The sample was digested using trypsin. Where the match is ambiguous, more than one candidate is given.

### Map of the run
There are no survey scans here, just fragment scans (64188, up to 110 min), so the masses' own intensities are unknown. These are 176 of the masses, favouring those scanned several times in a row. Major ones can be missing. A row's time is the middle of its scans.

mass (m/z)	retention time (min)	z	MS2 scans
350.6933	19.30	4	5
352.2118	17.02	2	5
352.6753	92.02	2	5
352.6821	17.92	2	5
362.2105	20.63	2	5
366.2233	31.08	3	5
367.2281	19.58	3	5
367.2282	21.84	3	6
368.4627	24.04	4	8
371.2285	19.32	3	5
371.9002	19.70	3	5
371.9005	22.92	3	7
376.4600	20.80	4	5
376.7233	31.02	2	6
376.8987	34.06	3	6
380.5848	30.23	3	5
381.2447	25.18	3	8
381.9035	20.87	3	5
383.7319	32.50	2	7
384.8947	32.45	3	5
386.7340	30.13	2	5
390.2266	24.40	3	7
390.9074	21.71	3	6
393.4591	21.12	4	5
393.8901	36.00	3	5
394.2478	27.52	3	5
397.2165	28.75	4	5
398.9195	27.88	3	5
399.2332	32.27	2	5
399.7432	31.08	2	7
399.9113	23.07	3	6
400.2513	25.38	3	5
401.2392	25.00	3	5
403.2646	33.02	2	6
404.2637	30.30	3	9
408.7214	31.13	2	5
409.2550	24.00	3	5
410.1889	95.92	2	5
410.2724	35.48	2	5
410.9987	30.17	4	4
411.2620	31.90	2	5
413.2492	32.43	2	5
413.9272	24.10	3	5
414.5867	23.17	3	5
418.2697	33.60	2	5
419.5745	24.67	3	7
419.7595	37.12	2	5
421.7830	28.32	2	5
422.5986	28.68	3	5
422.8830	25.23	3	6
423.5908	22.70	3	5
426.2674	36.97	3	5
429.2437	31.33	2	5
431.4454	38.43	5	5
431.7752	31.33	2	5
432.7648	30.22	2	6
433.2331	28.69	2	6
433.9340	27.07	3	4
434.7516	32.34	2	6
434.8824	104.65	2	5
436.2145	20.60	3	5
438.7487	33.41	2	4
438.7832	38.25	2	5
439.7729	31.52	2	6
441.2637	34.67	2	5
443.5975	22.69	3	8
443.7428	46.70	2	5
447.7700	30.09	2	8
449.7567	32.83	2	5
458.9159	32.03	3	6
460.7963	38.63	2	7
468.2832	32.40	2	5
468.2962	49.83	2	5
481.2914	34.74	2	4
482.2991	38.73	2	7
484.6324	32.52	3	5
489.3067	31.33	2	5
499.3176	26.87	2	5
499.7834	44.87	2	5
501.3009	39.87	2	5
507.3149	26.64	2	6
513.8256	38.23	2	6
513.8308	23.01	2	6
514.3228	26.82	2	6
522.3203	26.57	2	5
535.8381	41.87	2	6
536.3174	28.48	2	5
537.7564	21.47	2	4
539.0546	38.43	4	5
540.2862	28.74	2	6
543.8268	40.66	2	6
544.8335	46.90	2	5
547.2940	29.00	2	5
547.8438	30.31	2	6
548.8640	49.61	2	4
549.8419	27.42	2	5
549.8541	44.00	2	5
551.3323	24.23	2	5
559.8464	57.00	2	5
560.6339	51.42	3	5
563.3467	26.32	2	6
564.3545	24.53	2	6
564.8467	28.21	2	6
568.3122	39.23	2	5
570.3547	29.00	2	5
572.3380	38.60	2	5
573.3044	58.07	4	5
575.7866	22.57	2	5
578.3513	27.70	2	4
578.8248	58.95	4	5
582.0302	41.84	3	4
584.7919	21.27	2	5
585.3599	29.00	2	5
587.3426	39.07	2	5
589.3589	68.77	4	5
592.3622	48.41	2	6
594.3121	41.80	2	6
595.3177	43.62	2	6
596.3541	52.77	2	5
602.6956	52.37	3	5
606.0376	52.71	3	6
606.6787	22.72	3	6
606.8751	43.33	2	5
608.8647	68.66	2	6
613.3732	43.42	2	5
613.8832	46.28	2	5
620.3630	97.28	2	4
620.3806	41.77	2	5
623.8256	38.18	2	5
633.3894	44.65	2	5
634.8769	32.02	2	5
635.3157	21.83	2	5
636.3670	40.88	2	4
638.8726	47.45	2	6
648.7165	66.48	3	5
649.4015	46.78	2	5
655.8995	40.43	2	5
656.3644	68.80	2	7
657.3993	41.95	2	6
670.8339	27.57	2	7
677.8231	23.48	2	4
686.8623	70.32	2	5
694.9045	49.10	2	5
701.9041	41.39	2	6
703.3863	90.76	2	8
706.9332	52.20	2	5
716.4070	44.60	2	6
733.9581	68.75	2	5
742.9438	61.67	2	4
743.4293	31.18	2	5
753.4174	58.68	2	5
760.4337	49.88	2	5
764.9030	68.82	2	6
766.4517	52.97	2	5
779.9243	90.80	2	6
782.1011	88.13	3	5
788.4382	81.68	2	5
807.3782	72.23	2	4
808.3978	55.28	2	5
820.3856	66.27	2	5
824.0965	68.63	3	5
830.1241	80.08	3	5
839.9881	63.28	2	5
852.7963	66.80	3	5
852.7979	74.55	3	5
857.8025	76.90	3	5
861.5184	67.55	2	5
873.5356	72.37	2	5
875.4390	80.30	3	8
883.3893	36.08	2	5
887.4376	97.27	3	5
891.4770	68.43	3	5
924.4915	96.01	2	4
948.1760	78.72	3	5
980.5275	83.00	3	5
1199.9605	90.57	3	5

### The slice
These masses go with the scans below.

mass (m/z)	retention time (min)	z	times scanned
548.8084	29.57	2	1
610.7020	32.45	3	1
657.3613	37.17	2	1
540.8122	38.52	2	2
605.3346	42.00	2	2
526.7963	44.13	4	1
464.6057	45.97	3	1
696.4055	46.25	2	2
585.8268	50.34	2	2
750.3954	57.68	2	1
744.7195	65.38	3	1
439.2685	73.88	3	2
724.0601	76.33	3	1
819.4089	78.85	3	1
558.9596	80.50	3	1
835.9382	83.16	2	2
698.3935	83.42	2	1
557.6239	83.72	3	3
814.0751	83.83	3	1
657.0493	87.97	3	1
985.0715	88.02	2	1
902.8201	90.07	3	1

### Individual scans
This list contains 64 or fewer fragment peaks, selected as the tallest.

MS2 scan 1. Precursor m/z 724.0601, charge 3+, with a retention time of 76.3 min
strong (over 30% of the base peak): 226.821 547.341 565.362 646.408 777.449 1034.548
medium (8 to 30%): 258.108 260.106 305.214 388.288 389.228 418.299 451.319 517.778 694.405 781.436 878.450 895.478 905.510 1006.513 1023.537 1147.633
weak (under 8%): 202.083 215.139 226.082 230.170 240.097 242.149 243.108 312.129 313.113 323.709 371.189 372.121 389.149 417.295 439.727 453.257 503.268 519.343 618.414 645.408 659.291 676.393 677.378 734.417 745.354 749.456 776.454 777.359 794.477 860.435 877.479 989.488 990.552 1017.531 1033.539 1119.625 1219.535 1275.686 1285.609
What it could be:
1. [TMTpro]-LEVMQELQNSENK[TMTpro]	99%
Fragment assignments: {"y1": 451.319, "y2": 565.362, "y3": 694.405, "y4": 781.436, "y5": 895.478, "y6": 1023.537, "b1": 418.299, "b2": 547.341, "b3": 646.408, "b4": 777.449, "b5": 905.510, "b6": 1034.548, "b7": 1147.633, "b8": 1275.686, "y3-18": 676.393, "y3-17": 677.378, "y5-17": 878.450, "y5-17^2": 439.727, "y6-17": 1006.513, "y6-18^2": 503.268, "b6-17": 1017.531, "a2": 519.343, "a3": 618.414, "a4": 749.456, "NS internal": 202.083, "QE-18 internal": 240.097, "LQ internal": 242.149, "QN internal": 243.108, "QE internal": 258.108, "MQ internal": 260.106, "QEL internal": 371.189, "MQE internal": 389.149, "cleaved tag": 305.214}

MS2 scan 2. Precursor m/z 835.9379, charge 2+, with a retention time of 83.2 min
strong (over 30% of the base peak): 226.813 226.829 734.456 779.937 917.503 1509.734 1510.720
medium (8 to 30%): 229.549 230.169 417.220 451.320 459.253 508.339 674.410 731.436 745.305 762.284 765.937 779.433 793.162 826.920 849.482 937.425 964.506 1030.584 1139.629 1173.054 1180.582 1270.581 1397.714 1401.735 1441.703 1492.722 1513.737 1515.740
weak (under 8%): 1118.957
What it could be:
1. [TMTpro]-WTDDDLYGIIR	99%
Fragment assignments: {"y6": 734.456, "y7": 849.482, "y8": 964.506, "y10": 1180.582, "b5": 937.425, "b8": 1270.581}

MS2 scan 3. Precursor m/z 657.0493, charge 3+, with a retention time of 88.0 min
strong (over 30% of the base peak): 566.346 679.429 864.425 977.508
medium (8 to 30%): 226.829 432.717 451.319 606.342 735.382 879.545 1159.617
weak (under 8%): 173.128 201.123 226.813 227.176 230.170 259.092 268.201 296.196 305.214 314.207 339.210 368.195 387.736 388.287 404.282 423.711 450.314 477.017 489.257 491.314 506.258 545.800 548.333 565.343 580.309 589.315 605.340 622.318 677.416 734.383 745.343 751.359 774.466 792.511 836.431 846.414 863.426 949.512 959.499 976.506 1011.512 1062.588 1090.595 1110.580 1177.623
What it could be:
1. [TMTpro]-VSDEELLSLIDK[TMTpro]	99%
Fragment assignments: {"y1": 451.319, "y2": 566.346, "y3": 679.429, "y4": 792.511, "y5": 879.545, "b1": 404.282, "b2": 491.314, "b3": 606.342, "b4": 735.382, "b5": 864.425, "b6": 977.508, "b7": 1090.595, "b8": 1177.623, "y2-18": 548.333, "b5-18": 846.414, "b6-18": 959.499, "b8-18": 1159.617, "a5": 836.431, "a6": 949.512, "LS-28 internal": 173.128, "LS internal": 201.123, "LL internal": 227.176, "EE internal": 259.092, "LLS-18 internal": 296.196, "LLS internal": 314.207, "cleaved tag": 305.214}
Probable second peptide in the scan: [TMTpro]-MGEEIFVAEQFVPAPPEK[TMTpro] (4+), giving b3 622.318, y3 677.416, b4 751.359, y4 774.466, b6 1011.512, b7 1110.580

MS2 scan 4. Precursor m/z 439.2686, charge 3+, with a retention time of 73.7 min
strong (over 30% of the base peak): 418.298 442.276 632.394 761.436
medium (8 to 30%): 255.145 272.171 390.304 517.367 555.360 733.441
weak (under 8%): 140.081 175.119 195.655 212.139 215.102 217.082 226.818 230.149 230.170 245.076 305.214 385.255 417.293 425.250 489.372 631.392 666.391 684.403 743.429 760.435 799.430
What it could be:
1. [TMTpro]-IVDEIGLPR	99%
Fragment assignments: {"y1": 175.119, "y2": 272.171, "y3": 385.255, "y4": 442.276, "y5": 555.360, "y6": 684.403, "y7": 799.430, "b1": 418.298, "b2": 517.367, "b3": 632.394, "b4": 761.436, "y2-17": 255.145, "y4-17": 425.250, "y6-18": 666.391, "b4-18": 743.429, "a1": 390.304, "a2": 489.372, "a4": 733.441, "VD internal": 215.102, "DE-28 internal": 217.082, "DE internal": 245.076, "cleaved tag": 305.214}

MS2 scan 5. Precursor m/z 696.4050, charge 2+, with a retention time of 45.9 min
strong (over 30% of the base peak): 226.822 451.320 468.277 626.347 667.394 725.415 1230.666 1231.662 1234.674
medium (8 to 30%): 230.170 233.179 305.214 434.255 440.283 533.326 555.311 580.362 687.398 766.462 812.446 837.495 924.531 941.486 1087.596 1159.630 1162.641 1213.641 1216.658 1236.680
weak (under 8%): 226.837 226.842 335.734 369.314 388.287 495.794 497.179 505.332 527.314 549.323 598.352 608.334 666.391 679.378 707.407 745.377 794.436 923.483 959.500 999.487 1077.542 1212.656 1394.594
What it could be:
1. [TMTpro]-YSAVSEK[TMTpro]	99%
Fragment assignments: {"y1": 451.320, "y2": 580.362, "y3": 667.394, "y4": 766.462, "y5": 837.495, "y6": 924.531, "b1": 468.277, "b2": 555.311, "b3": 626.347, "b4": 725.415, "b5": 812.446, "b6": 941.486, "b3-18": 608.334, "b4-18": 707.407, "b5-18": 794.436, "b6-18": 923.483, "a1": 440.283, "a2": 527.314, "a3": 598.352, "precursor-18^2": 687.398, "cleaved tag": 305.214}

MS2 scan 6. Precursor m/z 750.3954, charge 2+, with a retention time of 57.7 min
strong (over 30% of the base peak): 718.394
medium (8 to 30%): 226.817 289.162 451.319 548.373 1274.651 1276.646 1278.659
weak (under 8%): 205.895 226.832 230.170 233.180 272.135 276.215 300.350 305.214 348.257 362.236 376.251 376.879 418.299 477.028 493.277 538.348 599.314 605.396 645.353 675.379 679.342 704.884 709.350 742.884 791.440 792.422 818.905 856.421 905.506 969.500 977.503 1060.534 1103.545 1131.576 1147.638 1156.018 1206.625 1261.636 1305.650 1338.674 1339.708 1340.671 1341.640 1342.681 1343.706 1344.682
What it could be:
1. [TMTpro]-AM[Oxidation]GEFIIENR	90%
Fragment assignments: {"y2": 289.162, "y6": 791.440, "y8": 977.503, "b1": 376.251, "b4": 709.350, "b5": 856.421, "b6": 969.500, "y2-17": 272.135, "y9-64": 1060.534, "b4-64": 645.353, "b5-64": 792.422, "b6-64": 905.506, "b8-64": 1147.638, "a1": 348.257, "precursor-64^2": 718.394, "cleaved tag": 305.214}

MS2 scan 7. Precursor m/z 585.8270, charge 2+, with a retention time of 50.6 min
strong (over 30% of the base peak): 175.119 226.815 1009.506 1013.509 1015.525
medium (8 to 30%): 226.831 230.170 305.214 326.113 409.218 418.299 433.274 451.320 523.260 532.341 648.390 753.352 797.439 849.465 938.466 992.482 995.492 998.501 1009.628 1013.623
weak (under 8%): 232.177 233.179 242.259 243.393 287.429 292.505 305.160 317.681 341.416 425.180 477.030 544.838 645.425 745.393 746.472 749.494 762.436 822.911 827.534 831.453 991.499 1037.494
What it could be:
1. [TMTpro]-LTENSFR	98%
Fragment assignments: {"y1": 175.119, "y3": 409.218, "y4": 523.260, "y6": 753.352, "b1": 418.299, "b3": 648.390, "b4": 762.436, "b5": 849.465, "y2-17": 305.160, "b5-18": 831.453, "cleaved tag": 305.214}

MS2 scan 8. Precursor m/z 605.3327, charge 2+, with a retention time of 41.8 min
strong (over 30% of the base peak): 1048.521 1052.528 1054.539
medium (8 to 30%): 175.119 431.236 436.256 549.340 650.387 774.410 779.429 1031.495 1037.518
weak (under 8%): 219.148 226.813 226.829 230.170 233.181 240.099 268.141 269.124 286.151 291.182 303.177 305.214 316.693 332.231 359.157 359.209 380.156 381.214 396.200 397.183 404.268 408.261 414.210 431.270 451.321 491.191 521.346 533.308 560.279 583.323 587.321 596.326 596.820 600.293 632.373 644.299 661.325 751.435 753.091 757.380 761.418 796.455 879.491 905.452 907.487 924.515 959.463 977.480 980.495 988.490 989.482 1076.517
What it could be:
1. [TMTpro]-MLTEQQR	99%
Fragment assignments: {"y1": 175.119, "y2": 303.177, "y3": 431.236, "y4": 560.279, "y5": 661.325, "y6": 774.410, "b1": 436.256, "b2": 549.340, "b3": 650.387, "b4": 779.429, "b5": 907.487, "y2-17": 286.151, "y3-17": 414.210, "y5-17": 644.299, "y6-17": 757.380, "b3-18": 632.373, "b4-18": 761.418, "a1": 408.261, "a2": 521.346, "a4": 751.435, "a5": 879.491, "precursor-18^2": 596.326, "precursor-17^2": 596.820, "TEQ internal": 359.157, "cleaved tag": 305.214}

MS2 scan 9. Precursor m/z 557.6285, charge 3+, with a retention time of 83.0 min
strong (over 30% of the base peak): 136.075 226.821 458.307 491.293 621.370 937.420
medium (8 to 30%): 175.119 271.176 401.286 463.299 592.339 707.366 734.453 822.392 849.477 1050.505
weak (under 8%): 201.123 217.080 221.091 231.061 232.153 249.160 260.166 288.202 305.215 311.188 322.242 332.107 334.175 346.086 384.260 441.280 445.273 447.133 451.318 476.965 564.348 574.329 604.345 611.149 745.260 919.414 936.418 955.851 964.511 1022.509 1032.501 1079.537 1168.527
Same neutral mass as scan 2, at another charge and at about the same time. Recurring here: scan 2's b5, y6, y7 and y8.
What it could be:
1. [TMTpro]-WTDDDLYGIIR	99%
Fragment assignments: {"y1": 175.119, "y2": 288.202, "y3": 401.286, "y4": 458.307, "y5": 621.370, "y5^2": 311.188, "y6": 734.453, "y7": 849.477, "y8": 964.511, "y9": 1079.537, "b1": 491.293, "b2": 592.339, "b3": 707.366, "b4": 822.392, "b5": 937.420, "b6": 1050.505, "y2-17": 271.176, "y3-17": 384.260, "y4-17": 441.280, "y5-17": 604.345, "b2-18": 574.329, "b5-18": 919.414, "b6-18": 1032.501, "a1": 463.299, "a2": 564.348, "a6": 1022.509, "TD internal": 217.080, "YG internal": 221.091, "DD internal": 231.061, "TDD internal": 332.107, "LYG internal": 334.175, "DDD internal": 346.086, "TDDD internal": 447.133, "imm. Y": 136.075, "cleaved tag": 305.215}

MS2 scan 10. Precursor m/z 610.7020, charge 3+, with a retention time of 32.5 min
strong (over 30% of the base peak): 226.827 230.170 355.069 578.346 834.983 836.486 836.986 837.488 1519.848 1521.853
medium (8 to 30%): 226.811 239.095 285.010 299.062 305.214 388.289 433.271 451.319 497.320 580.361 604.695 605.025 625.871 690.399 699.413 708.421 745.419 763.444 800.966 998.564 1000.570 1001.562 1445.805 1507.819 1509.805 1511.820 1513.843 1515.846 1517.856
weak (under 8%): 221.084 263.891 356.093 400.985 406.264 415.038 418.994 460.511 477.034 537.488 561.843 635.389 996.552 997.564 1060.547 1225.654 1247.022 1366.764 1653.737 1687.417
What it could be:
1. [TMTpro]-QQK[TMTpro]EQEK[TMTpro]	90%
Fragment assignments: {"y1": 451.319, "y2": 580.361, "y3": 708.421, "y5^2": 635.389, "y6^2": 699.413, "b1": 433.271, "b3^2": 497.320, "b4^2": 561.843, "b5^2": 625.871, "b6^2": 690.399, "precursor-18^3": 604.695, "precursor-17^3": 605.025, "cleaved tag": 305.214}

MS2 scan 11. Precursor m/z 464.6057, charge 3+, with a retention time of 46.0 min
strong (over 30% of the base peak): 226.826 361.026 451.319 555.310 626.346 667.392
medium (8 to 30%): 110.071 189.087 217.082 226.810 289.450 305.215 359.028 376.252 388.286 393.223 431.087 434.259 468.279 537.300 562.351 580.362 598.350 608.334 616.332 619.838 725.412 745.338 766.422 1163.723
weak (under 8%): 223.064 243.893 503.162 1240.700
The same neutral mass as scan 5, in a different charge state and at about the same time. The peaks in common include scan 5's b1, b2, b3, b4, y1, y2 and y3.
What it could be:
1. [TMTpro]-YSAVSEK[TMTpro]	99%
Fragment assignments: {"y1": 451.319, "y2": 580.362, "y3": 667.392, "b1": 468.279, "b2": 555.310, "b3": 626.346, "b4": 725.412, "y2-18": 562.351, "b2-18": 537.300, "b3-18": 608.334, "a3": 598.350, "SE-28 internal": 189.087, "SE internal": 217.082, "cleaved tag": 305.215}

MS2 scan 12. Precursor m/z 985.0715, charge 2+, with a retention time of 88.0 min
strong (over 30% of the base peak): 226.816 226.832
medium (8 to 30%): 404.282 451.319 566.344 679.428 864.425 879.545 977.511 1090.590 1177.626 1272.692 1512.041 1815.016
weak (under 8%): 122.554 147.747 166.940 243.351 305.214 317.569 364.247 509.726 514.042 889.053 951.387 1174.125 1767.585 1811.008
Same neutral mass as scan 3, at another charge and at about the same time. Shared peaks include that scan's b5, b6, b7, b8, y1, y2, y3 and y5.
What it could be:
1. [TMTpro]-VSDEELLSLIDK[TMTpro]	99%
Fragment assignments: {"y1": 451.319, "y2": 566.344, "y3": 679.428, "y5": 879.545, "b1": 404.282, "b5": 864.425, "b6": 977.511, "b7": 1090.590, "b8": 1177.626, "b9-18": 1272.692, "cleaved tag": 305.214}

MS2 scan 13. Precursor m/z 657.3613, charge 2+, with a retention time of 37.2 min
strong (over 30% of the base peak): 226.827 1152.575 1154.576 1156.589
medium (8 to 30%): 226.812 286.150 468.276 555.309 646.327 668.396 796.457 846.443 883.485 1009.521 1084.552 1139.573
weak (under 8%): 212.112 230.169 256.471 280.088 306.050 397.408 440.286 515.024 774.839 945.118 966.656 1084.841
What it could be:
1. [TMTpro]-YSIQSQQR	99%
Fragment assignments: {"y5": 646.327, "y7": 846.443, "b1": 468.276, "b2": 555.309, "b3": 668.396, "b4": 796.457, "b5": 883.485, "y2-17": 286.150, "a1": 440.286}

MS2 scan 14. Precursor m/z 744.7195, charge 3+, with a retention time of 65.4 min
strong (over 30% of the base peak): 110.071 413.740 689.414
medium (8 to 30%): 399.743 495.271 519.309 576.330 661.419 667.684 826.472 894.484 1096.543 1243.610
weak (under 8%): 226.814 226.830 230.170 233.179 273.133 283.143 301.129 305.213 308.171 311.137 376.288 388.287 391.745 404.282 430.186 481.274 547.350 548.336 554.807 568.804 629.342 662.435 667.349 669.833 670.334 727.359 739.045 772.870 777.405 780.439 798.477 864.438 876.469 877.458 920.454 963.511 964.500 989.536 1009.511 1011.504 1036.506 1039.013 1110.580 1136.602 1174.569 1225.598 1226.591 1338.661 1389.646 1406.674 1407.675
What it could be:
1. [TMTpro]-VDGLHYFSDNK[TMTpro]DVD	99%
Fragment assignments: {"y4": 780.439, "y5": 894.484, "y6": 1009.511, "y7": 1096.543, "y8": 1243.610, "y9": 1406.674, "b1": 404.282, "b2": 519.309, "b3": 576.330, "b4": 689.414, "b5": 826.472, "b5^2": 413.740, "b6": 989.536, "b6^2": 495.271, "b7": 1136.602, "b7^2": 568.804, "b9": 1338.661, "b9^2": 669.833, "y5-18": 876.469, "y5-17": 877.458, "y8-18": 1225.598, "y8-17": 1226.591, "y9-17": 1389.646, "a1": 376.288, "a3": 548.336, "a4": 661.419, "a5": 798.477, "precursor-17^3": 739.045, "HY-28 internal": 273.133, "YF-28 internal": 283.143, "HY internal": 301.129, "GLH internal": 308.171, "YF internal": 311.137, "NK[TMTpro] internal": 547.350, "DNK[TMTpro]D internal": 777.405, "imm. H": 110.071, "cleaved tag": 305.213, "b9^2 M+1": 670.334, "y9 M+1": 1407.675}

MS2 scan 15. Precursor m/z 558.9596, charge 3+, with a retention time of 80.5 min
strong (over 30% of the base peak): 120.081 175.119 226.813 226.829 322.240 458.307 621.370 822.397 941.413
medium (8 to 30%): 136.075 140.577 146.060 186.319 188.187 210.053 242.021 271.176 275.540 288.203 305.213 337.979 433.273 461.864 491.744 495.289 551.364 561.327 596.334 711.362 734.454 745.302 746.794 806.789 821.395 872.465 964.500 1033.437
Compared with scan 9, this peptide measures about 3.99 Da heavier. Shared peaks include that scan's y1, y2, y4, y5, y6 and y8. Shifted by that mass: scan 9's b1 to 495.289, b2 to 596.334, b3 to 711.362, b5 to 941.413.
What it could be:
1. [TMTpro]-W[Trp->Kynurenin]TDDDLYGIIR	90%
Fragment assignments: {"y1": 175.119, "y2": 288.203, "y4": 458.307, "y5": 621.370, "y6": 734.454, "y8": 964.500, "b1": 495.289, "b2": 596.334, "b3": 711.362, "b5": 941.413, "y2-17": 271.176, "imm. Y": 136.075, "cleaved tag": 305.213}

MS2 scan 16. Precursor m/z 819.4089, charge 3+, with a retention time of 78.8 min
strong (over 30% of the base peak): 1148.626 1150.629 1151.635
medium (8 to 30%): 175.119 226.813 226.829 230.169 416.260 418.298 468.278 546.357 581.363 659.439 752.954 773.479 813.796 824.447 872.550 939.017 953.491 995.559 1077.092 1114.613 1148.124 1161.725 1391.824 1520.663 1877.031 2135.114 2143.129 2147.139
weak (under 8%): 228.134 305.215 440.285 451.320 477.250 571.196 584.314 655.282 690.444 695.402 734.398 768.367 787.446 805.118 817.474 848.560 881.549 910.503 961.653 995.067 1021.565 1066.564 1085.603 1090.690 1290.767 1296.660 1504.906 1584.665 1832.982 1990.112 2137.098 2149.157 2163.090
What it could be:
1. [TMTpro]-IQINVPEDNDM[Oxidation]VLGMYER	90%
Fragment assignments: {"y1": 175.119, "y5": 655.282, "y6": 768.367, "y13": 1584.665, "b1": 418.298, "b2": 546.357, "b3": 659.439, "b4": 773.479, "b5": 872.550, "y13-64": 1520.663, "cleaved tag": 305.215}
Probable second peptide in the scan: [TMTpro]-YLGGEELTEAEIK[TMTpro]GALR (3+), giving y4 416.260, b2 581.363, b4 695.402, b5 824.447, y5 848.560, b6 953.491, b7 1066.564, y7 1090.690, y8 1161.725, y9 1290.767, b9 1296.660, y11 1504.906, y15 1877.031, y16 1990.112

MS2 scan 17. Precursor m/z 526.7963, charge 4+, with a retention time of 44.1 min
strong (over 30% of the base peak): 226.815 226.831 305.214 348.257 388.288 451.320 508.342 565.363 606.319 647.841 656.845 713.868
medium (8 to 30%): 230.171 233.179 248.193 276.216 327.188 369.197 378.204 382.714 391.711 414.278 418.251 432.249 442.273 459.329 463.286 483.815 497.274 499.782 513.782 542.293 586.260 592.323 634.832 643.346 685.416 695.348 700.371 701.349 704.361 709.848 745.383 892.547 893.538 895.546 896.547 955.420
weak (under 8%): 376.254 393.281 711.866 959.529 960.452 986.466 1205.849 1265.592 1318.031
What it could be:
1. [TMTpro]-RSSEVYGQTNIGGK[TMTpro]	99%
Fragment assignments: {"y1": 451.320, "y2": 508.342, "y3": 565.363, "y6": 893.538, "b4^2": 382.714, "b5^2": 432.249, "b6^2": 513.782, "b7^2": 542.293, "b8^2": 606.319, "b9^2": 656.845, "b10^2": 713.868, "b9-18^2": 647.841, "cleaved tag": 305.214}

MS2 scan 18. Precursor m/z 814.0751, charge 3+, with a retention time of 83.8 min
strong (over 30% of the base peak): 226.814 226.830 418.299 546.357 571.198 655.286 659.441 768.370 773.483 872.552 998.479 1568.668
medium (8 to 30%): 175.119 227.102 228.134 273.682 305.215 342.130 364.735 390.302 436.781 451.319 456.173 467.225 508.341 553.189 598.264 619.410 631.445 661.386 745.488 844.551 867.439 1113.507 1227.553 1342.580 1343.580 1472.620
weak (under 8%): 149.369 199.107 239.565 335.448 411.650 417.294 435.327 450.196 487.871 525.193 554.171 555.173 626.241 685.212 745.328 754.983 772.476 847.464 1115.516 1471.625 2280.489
Against scan 16, this peptide measures about 16.00 Da lighter. The peaks in common include scan 16's b1, b2, b3, b4, b5, y1, y5 and y6. Moved by the same mass: scan 16's y13 to 1568.668.
What it could be:
1. [TMTpro]-IQINVPEDNDMVLGMYER	99%
Fragment assignments: {"y1": 175.119, "y3": 467.225, "y4": 598.264, "y5": 655.286, "y6": 768.370, "y7": 867.439, "y8": 998.479, "y9": 1113.507, "y10": 1227.553, "y11": 1342.580, "y12": 1471.625, "y13": 1568.668, "b1": 418.299, "b2": 546.357, "b3": 659.441, "b4": 773.483, "b5": 872.552, "y3-17": 450.196, "a1": 390.302, "a3": 631.445, "a4": 745.488, "PE-28 internal": 199.107, "PE internal": 227.102, "IN internal": 228.134, "PED internal": 342.130, "PEDN internal": 456.173, "PEDND internal": 571.198, "cleaved tag": 305.215, "y11 M+1": 1343.580, "y12 M+1": 1472.620}

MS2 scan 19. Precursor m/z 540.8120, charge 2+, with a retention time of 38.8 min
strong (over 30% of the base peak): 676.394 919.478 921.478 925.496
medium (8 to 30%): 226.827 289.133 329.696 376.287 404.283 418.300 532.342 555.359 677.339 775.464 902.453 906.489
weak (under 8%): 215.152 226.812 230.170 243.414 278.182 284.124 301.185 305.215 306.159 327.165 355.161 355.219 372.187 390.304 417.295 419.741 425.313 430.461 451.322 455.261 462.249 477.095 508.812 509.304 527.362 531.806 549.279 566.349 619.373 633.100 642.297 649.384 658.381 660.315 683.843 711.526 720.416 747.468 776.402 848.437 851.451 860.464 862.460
What it could be:
1. [TMTpro]-VQSGVMR	99%
Fragment assignments: {"y2": 306.159, "y4": 462.249, "y5": 549.279, "y6": 677.339, "b1": 404.283, "b2": 532.342, "b3": 619.373, "b4": 676.394, "b5": 775.464, "y2-17": 289.133, "y6-17": 660.315, "b4-18": 658.381, "a1": 376.287, "a5": 747.468, "precursor-18^2": 531.806, "QSGV internal": 372.187, "cleaved tag": 305.215}

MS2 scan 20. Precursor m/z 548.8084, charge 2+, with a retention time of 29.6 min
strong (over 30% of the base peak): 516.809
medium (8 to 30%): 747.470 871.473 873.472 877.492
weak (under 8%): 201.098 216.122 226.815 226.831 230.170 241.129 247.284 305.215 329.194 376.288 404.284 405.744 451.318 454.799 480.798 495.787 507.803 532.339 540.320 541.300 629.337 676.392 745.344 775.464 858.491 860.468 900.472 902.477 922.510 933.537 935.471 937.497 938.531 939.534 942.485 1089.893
Against scan 19, this peptide measures about 15.99 Da heavier. Recurring here: scan 19's b1, b2, b4 and b5.
What it could be:
1. [TMTpro]-VQSGVM[Oxidation]R	90%
Fragment assignments: {"b1": 404.284, "b2": 532.339, "b4": 676.392, "b5": 775.464, "b6": 922.510, "y6-64": 629.337, "a1": 376.288, "a5": 747.470, "precursor-64^2": 516.809, "cleaved tag": 305.215}

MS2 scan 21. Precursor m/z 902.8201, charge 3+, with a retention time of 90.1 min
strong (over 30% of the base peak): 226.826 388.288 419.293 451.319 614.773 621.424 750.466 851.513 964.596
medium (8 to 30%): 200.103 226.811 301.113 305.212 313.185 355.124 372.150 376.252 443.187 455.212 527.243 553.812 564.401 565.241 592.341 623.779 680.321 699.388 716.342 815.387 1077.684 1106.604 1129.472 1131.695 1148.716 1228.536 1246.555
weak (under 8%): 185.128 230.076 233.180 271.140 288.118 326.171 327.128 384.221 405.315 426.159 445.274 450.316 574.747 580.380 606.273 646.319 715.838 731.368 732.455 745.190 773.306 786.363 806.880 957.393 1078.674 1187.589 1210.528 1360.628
What it could be:
1. ANDAAGDGTTTATVLAQAIITEGLK[TMTpro]	99%
Fragment assignments: {"y1": 451.319, "y2": 564.401, "y3": 621.424, "y4": 750.466, "y5": 851.513, "y6": 964.596, "y7": 1077.684, "y8": 1148.716, "b3": 301.113, "b4": 372.150, "b5": 443.187, "b9": 773.306, "b14": 1246.555, "y4-18": 732.455, "y8-17": 1131.695, "b4-17": 355.124, "b5-17": 426.159, "b11-18": 957.393, "b13-18": 1129.472, "b14-18": 1228.536, "LA internal": 185.128, "AQ internal": 200.103, "ND internal": 230.076, "AQA internal": 271.140, "TEG internal": 288.118, "LAQ internal": 313.185, "LAQA internal": 384.221, "cleaved tag": 305.212}

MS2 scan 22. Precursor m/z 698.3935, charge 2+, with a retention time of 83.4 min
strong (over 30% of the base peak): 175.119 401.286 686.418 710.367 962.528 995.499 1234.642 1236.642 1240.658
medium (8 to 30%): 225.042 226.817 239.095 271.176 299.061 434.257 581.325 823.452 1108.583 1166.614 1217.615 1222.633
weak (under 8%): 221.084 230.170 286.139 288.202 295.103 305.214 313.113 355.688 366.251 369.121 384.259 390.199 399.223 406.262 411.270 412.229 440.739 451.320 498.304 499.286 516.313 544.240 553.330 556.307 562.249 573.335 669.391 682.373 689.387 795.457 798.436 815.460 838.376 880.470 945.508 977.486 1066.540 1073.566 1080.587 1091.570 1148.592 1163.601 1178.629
What it could be:
1. [TMTpro]-EFEIGDILR	99%
Fragment assignments: {"y1": 175.119, "y2": 288.202, "y3": 401.286, "y4": 516.313, "y5": 573.335, "y6": 686.418, "y7": 815.460, "y8": 962.528, "b1": 434.257, "b2": 581.325, "b3": 710.367, "b4": 823.452, "b5": 880.470, "b6": 995.499, "b7": 1108.583, "y2-17": 271.176, "y3-17": 384.259, "y4-18": 498.304, "y4-17": 499.286, "y5-17": 556.307, "y6-17": 669.391, "y7-17": 798.436, "y8-17": 945.508, "b6-18": 977.486, "a1": 406.262, "a2": 553.330, "a3": 682.373, "a4": 795.457, "a7": 1080.587, "precursor-18^2": 689.387, "IGD internal": 286.139, "FEI internal": 390.199, "IGDI internal": 399.223, "cleaved tag": 305.214}

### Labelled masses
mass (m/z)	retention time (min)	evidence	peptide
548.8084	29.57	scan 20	[TMTpro]-VQSGVM[Oxidation]R
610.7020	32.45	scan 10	[TMTpro]-QQK[TMTpro]EQEK[TMTpro]
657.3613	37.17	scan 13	[TMTpro]-YSIQSQQR
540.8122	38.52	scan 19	[TMTpro]-VQSGVMR
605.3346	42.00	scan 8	[TMTpro]-MLTEQQR
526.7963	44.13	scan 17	[TMTpro]-RSSEVYGQTNIGGK[TMTpro]
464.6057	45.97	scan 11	[TMTpro]-YSAVSEK[TMTpro]
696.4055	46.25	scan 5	[TMTpro]-YSAVSEK[TMTpro]
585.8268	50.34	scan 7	[TMTpro]-LTENSFR
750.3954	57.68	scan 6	[TMTpro]-AM[Oxidation]GEFIIENR
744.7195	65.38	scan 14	[TMTpro]-VDGLHYFSDNK[TMTpro]DVD
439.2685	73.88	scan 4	[TMTpro]-IVDEIGLPR
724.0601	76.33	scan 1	[TMTpro]-LEVMQELQNSENK[TMTpro]
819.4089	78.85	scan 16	[TMTpro]-IQINVPEDNDM[Oxidation]VLGMYER
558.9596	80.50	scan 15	[TMTpro]-W[Trp->Kynurenin]TDDDLYGIIR
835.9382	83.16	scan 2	[TMTpro]-WTDDDLYGIIR
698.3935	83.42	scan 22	[TMTpro]-EFEIGDILR
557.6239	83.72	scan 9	[TMTpro]-WTDDDLYGIIR
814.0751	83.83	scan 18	[TMTpro]-IQINVPEDNDMVLGMYER
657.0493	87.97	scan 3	[TMTpro]-VSDEELLSLIDK[TMTpro]
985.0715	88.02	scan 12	[TMTpro]-VSDEELLSLIDK[TMTpro]
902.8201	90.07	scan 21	ANDAAGDGTTTATVLAQAIITEGLK[TMTpro]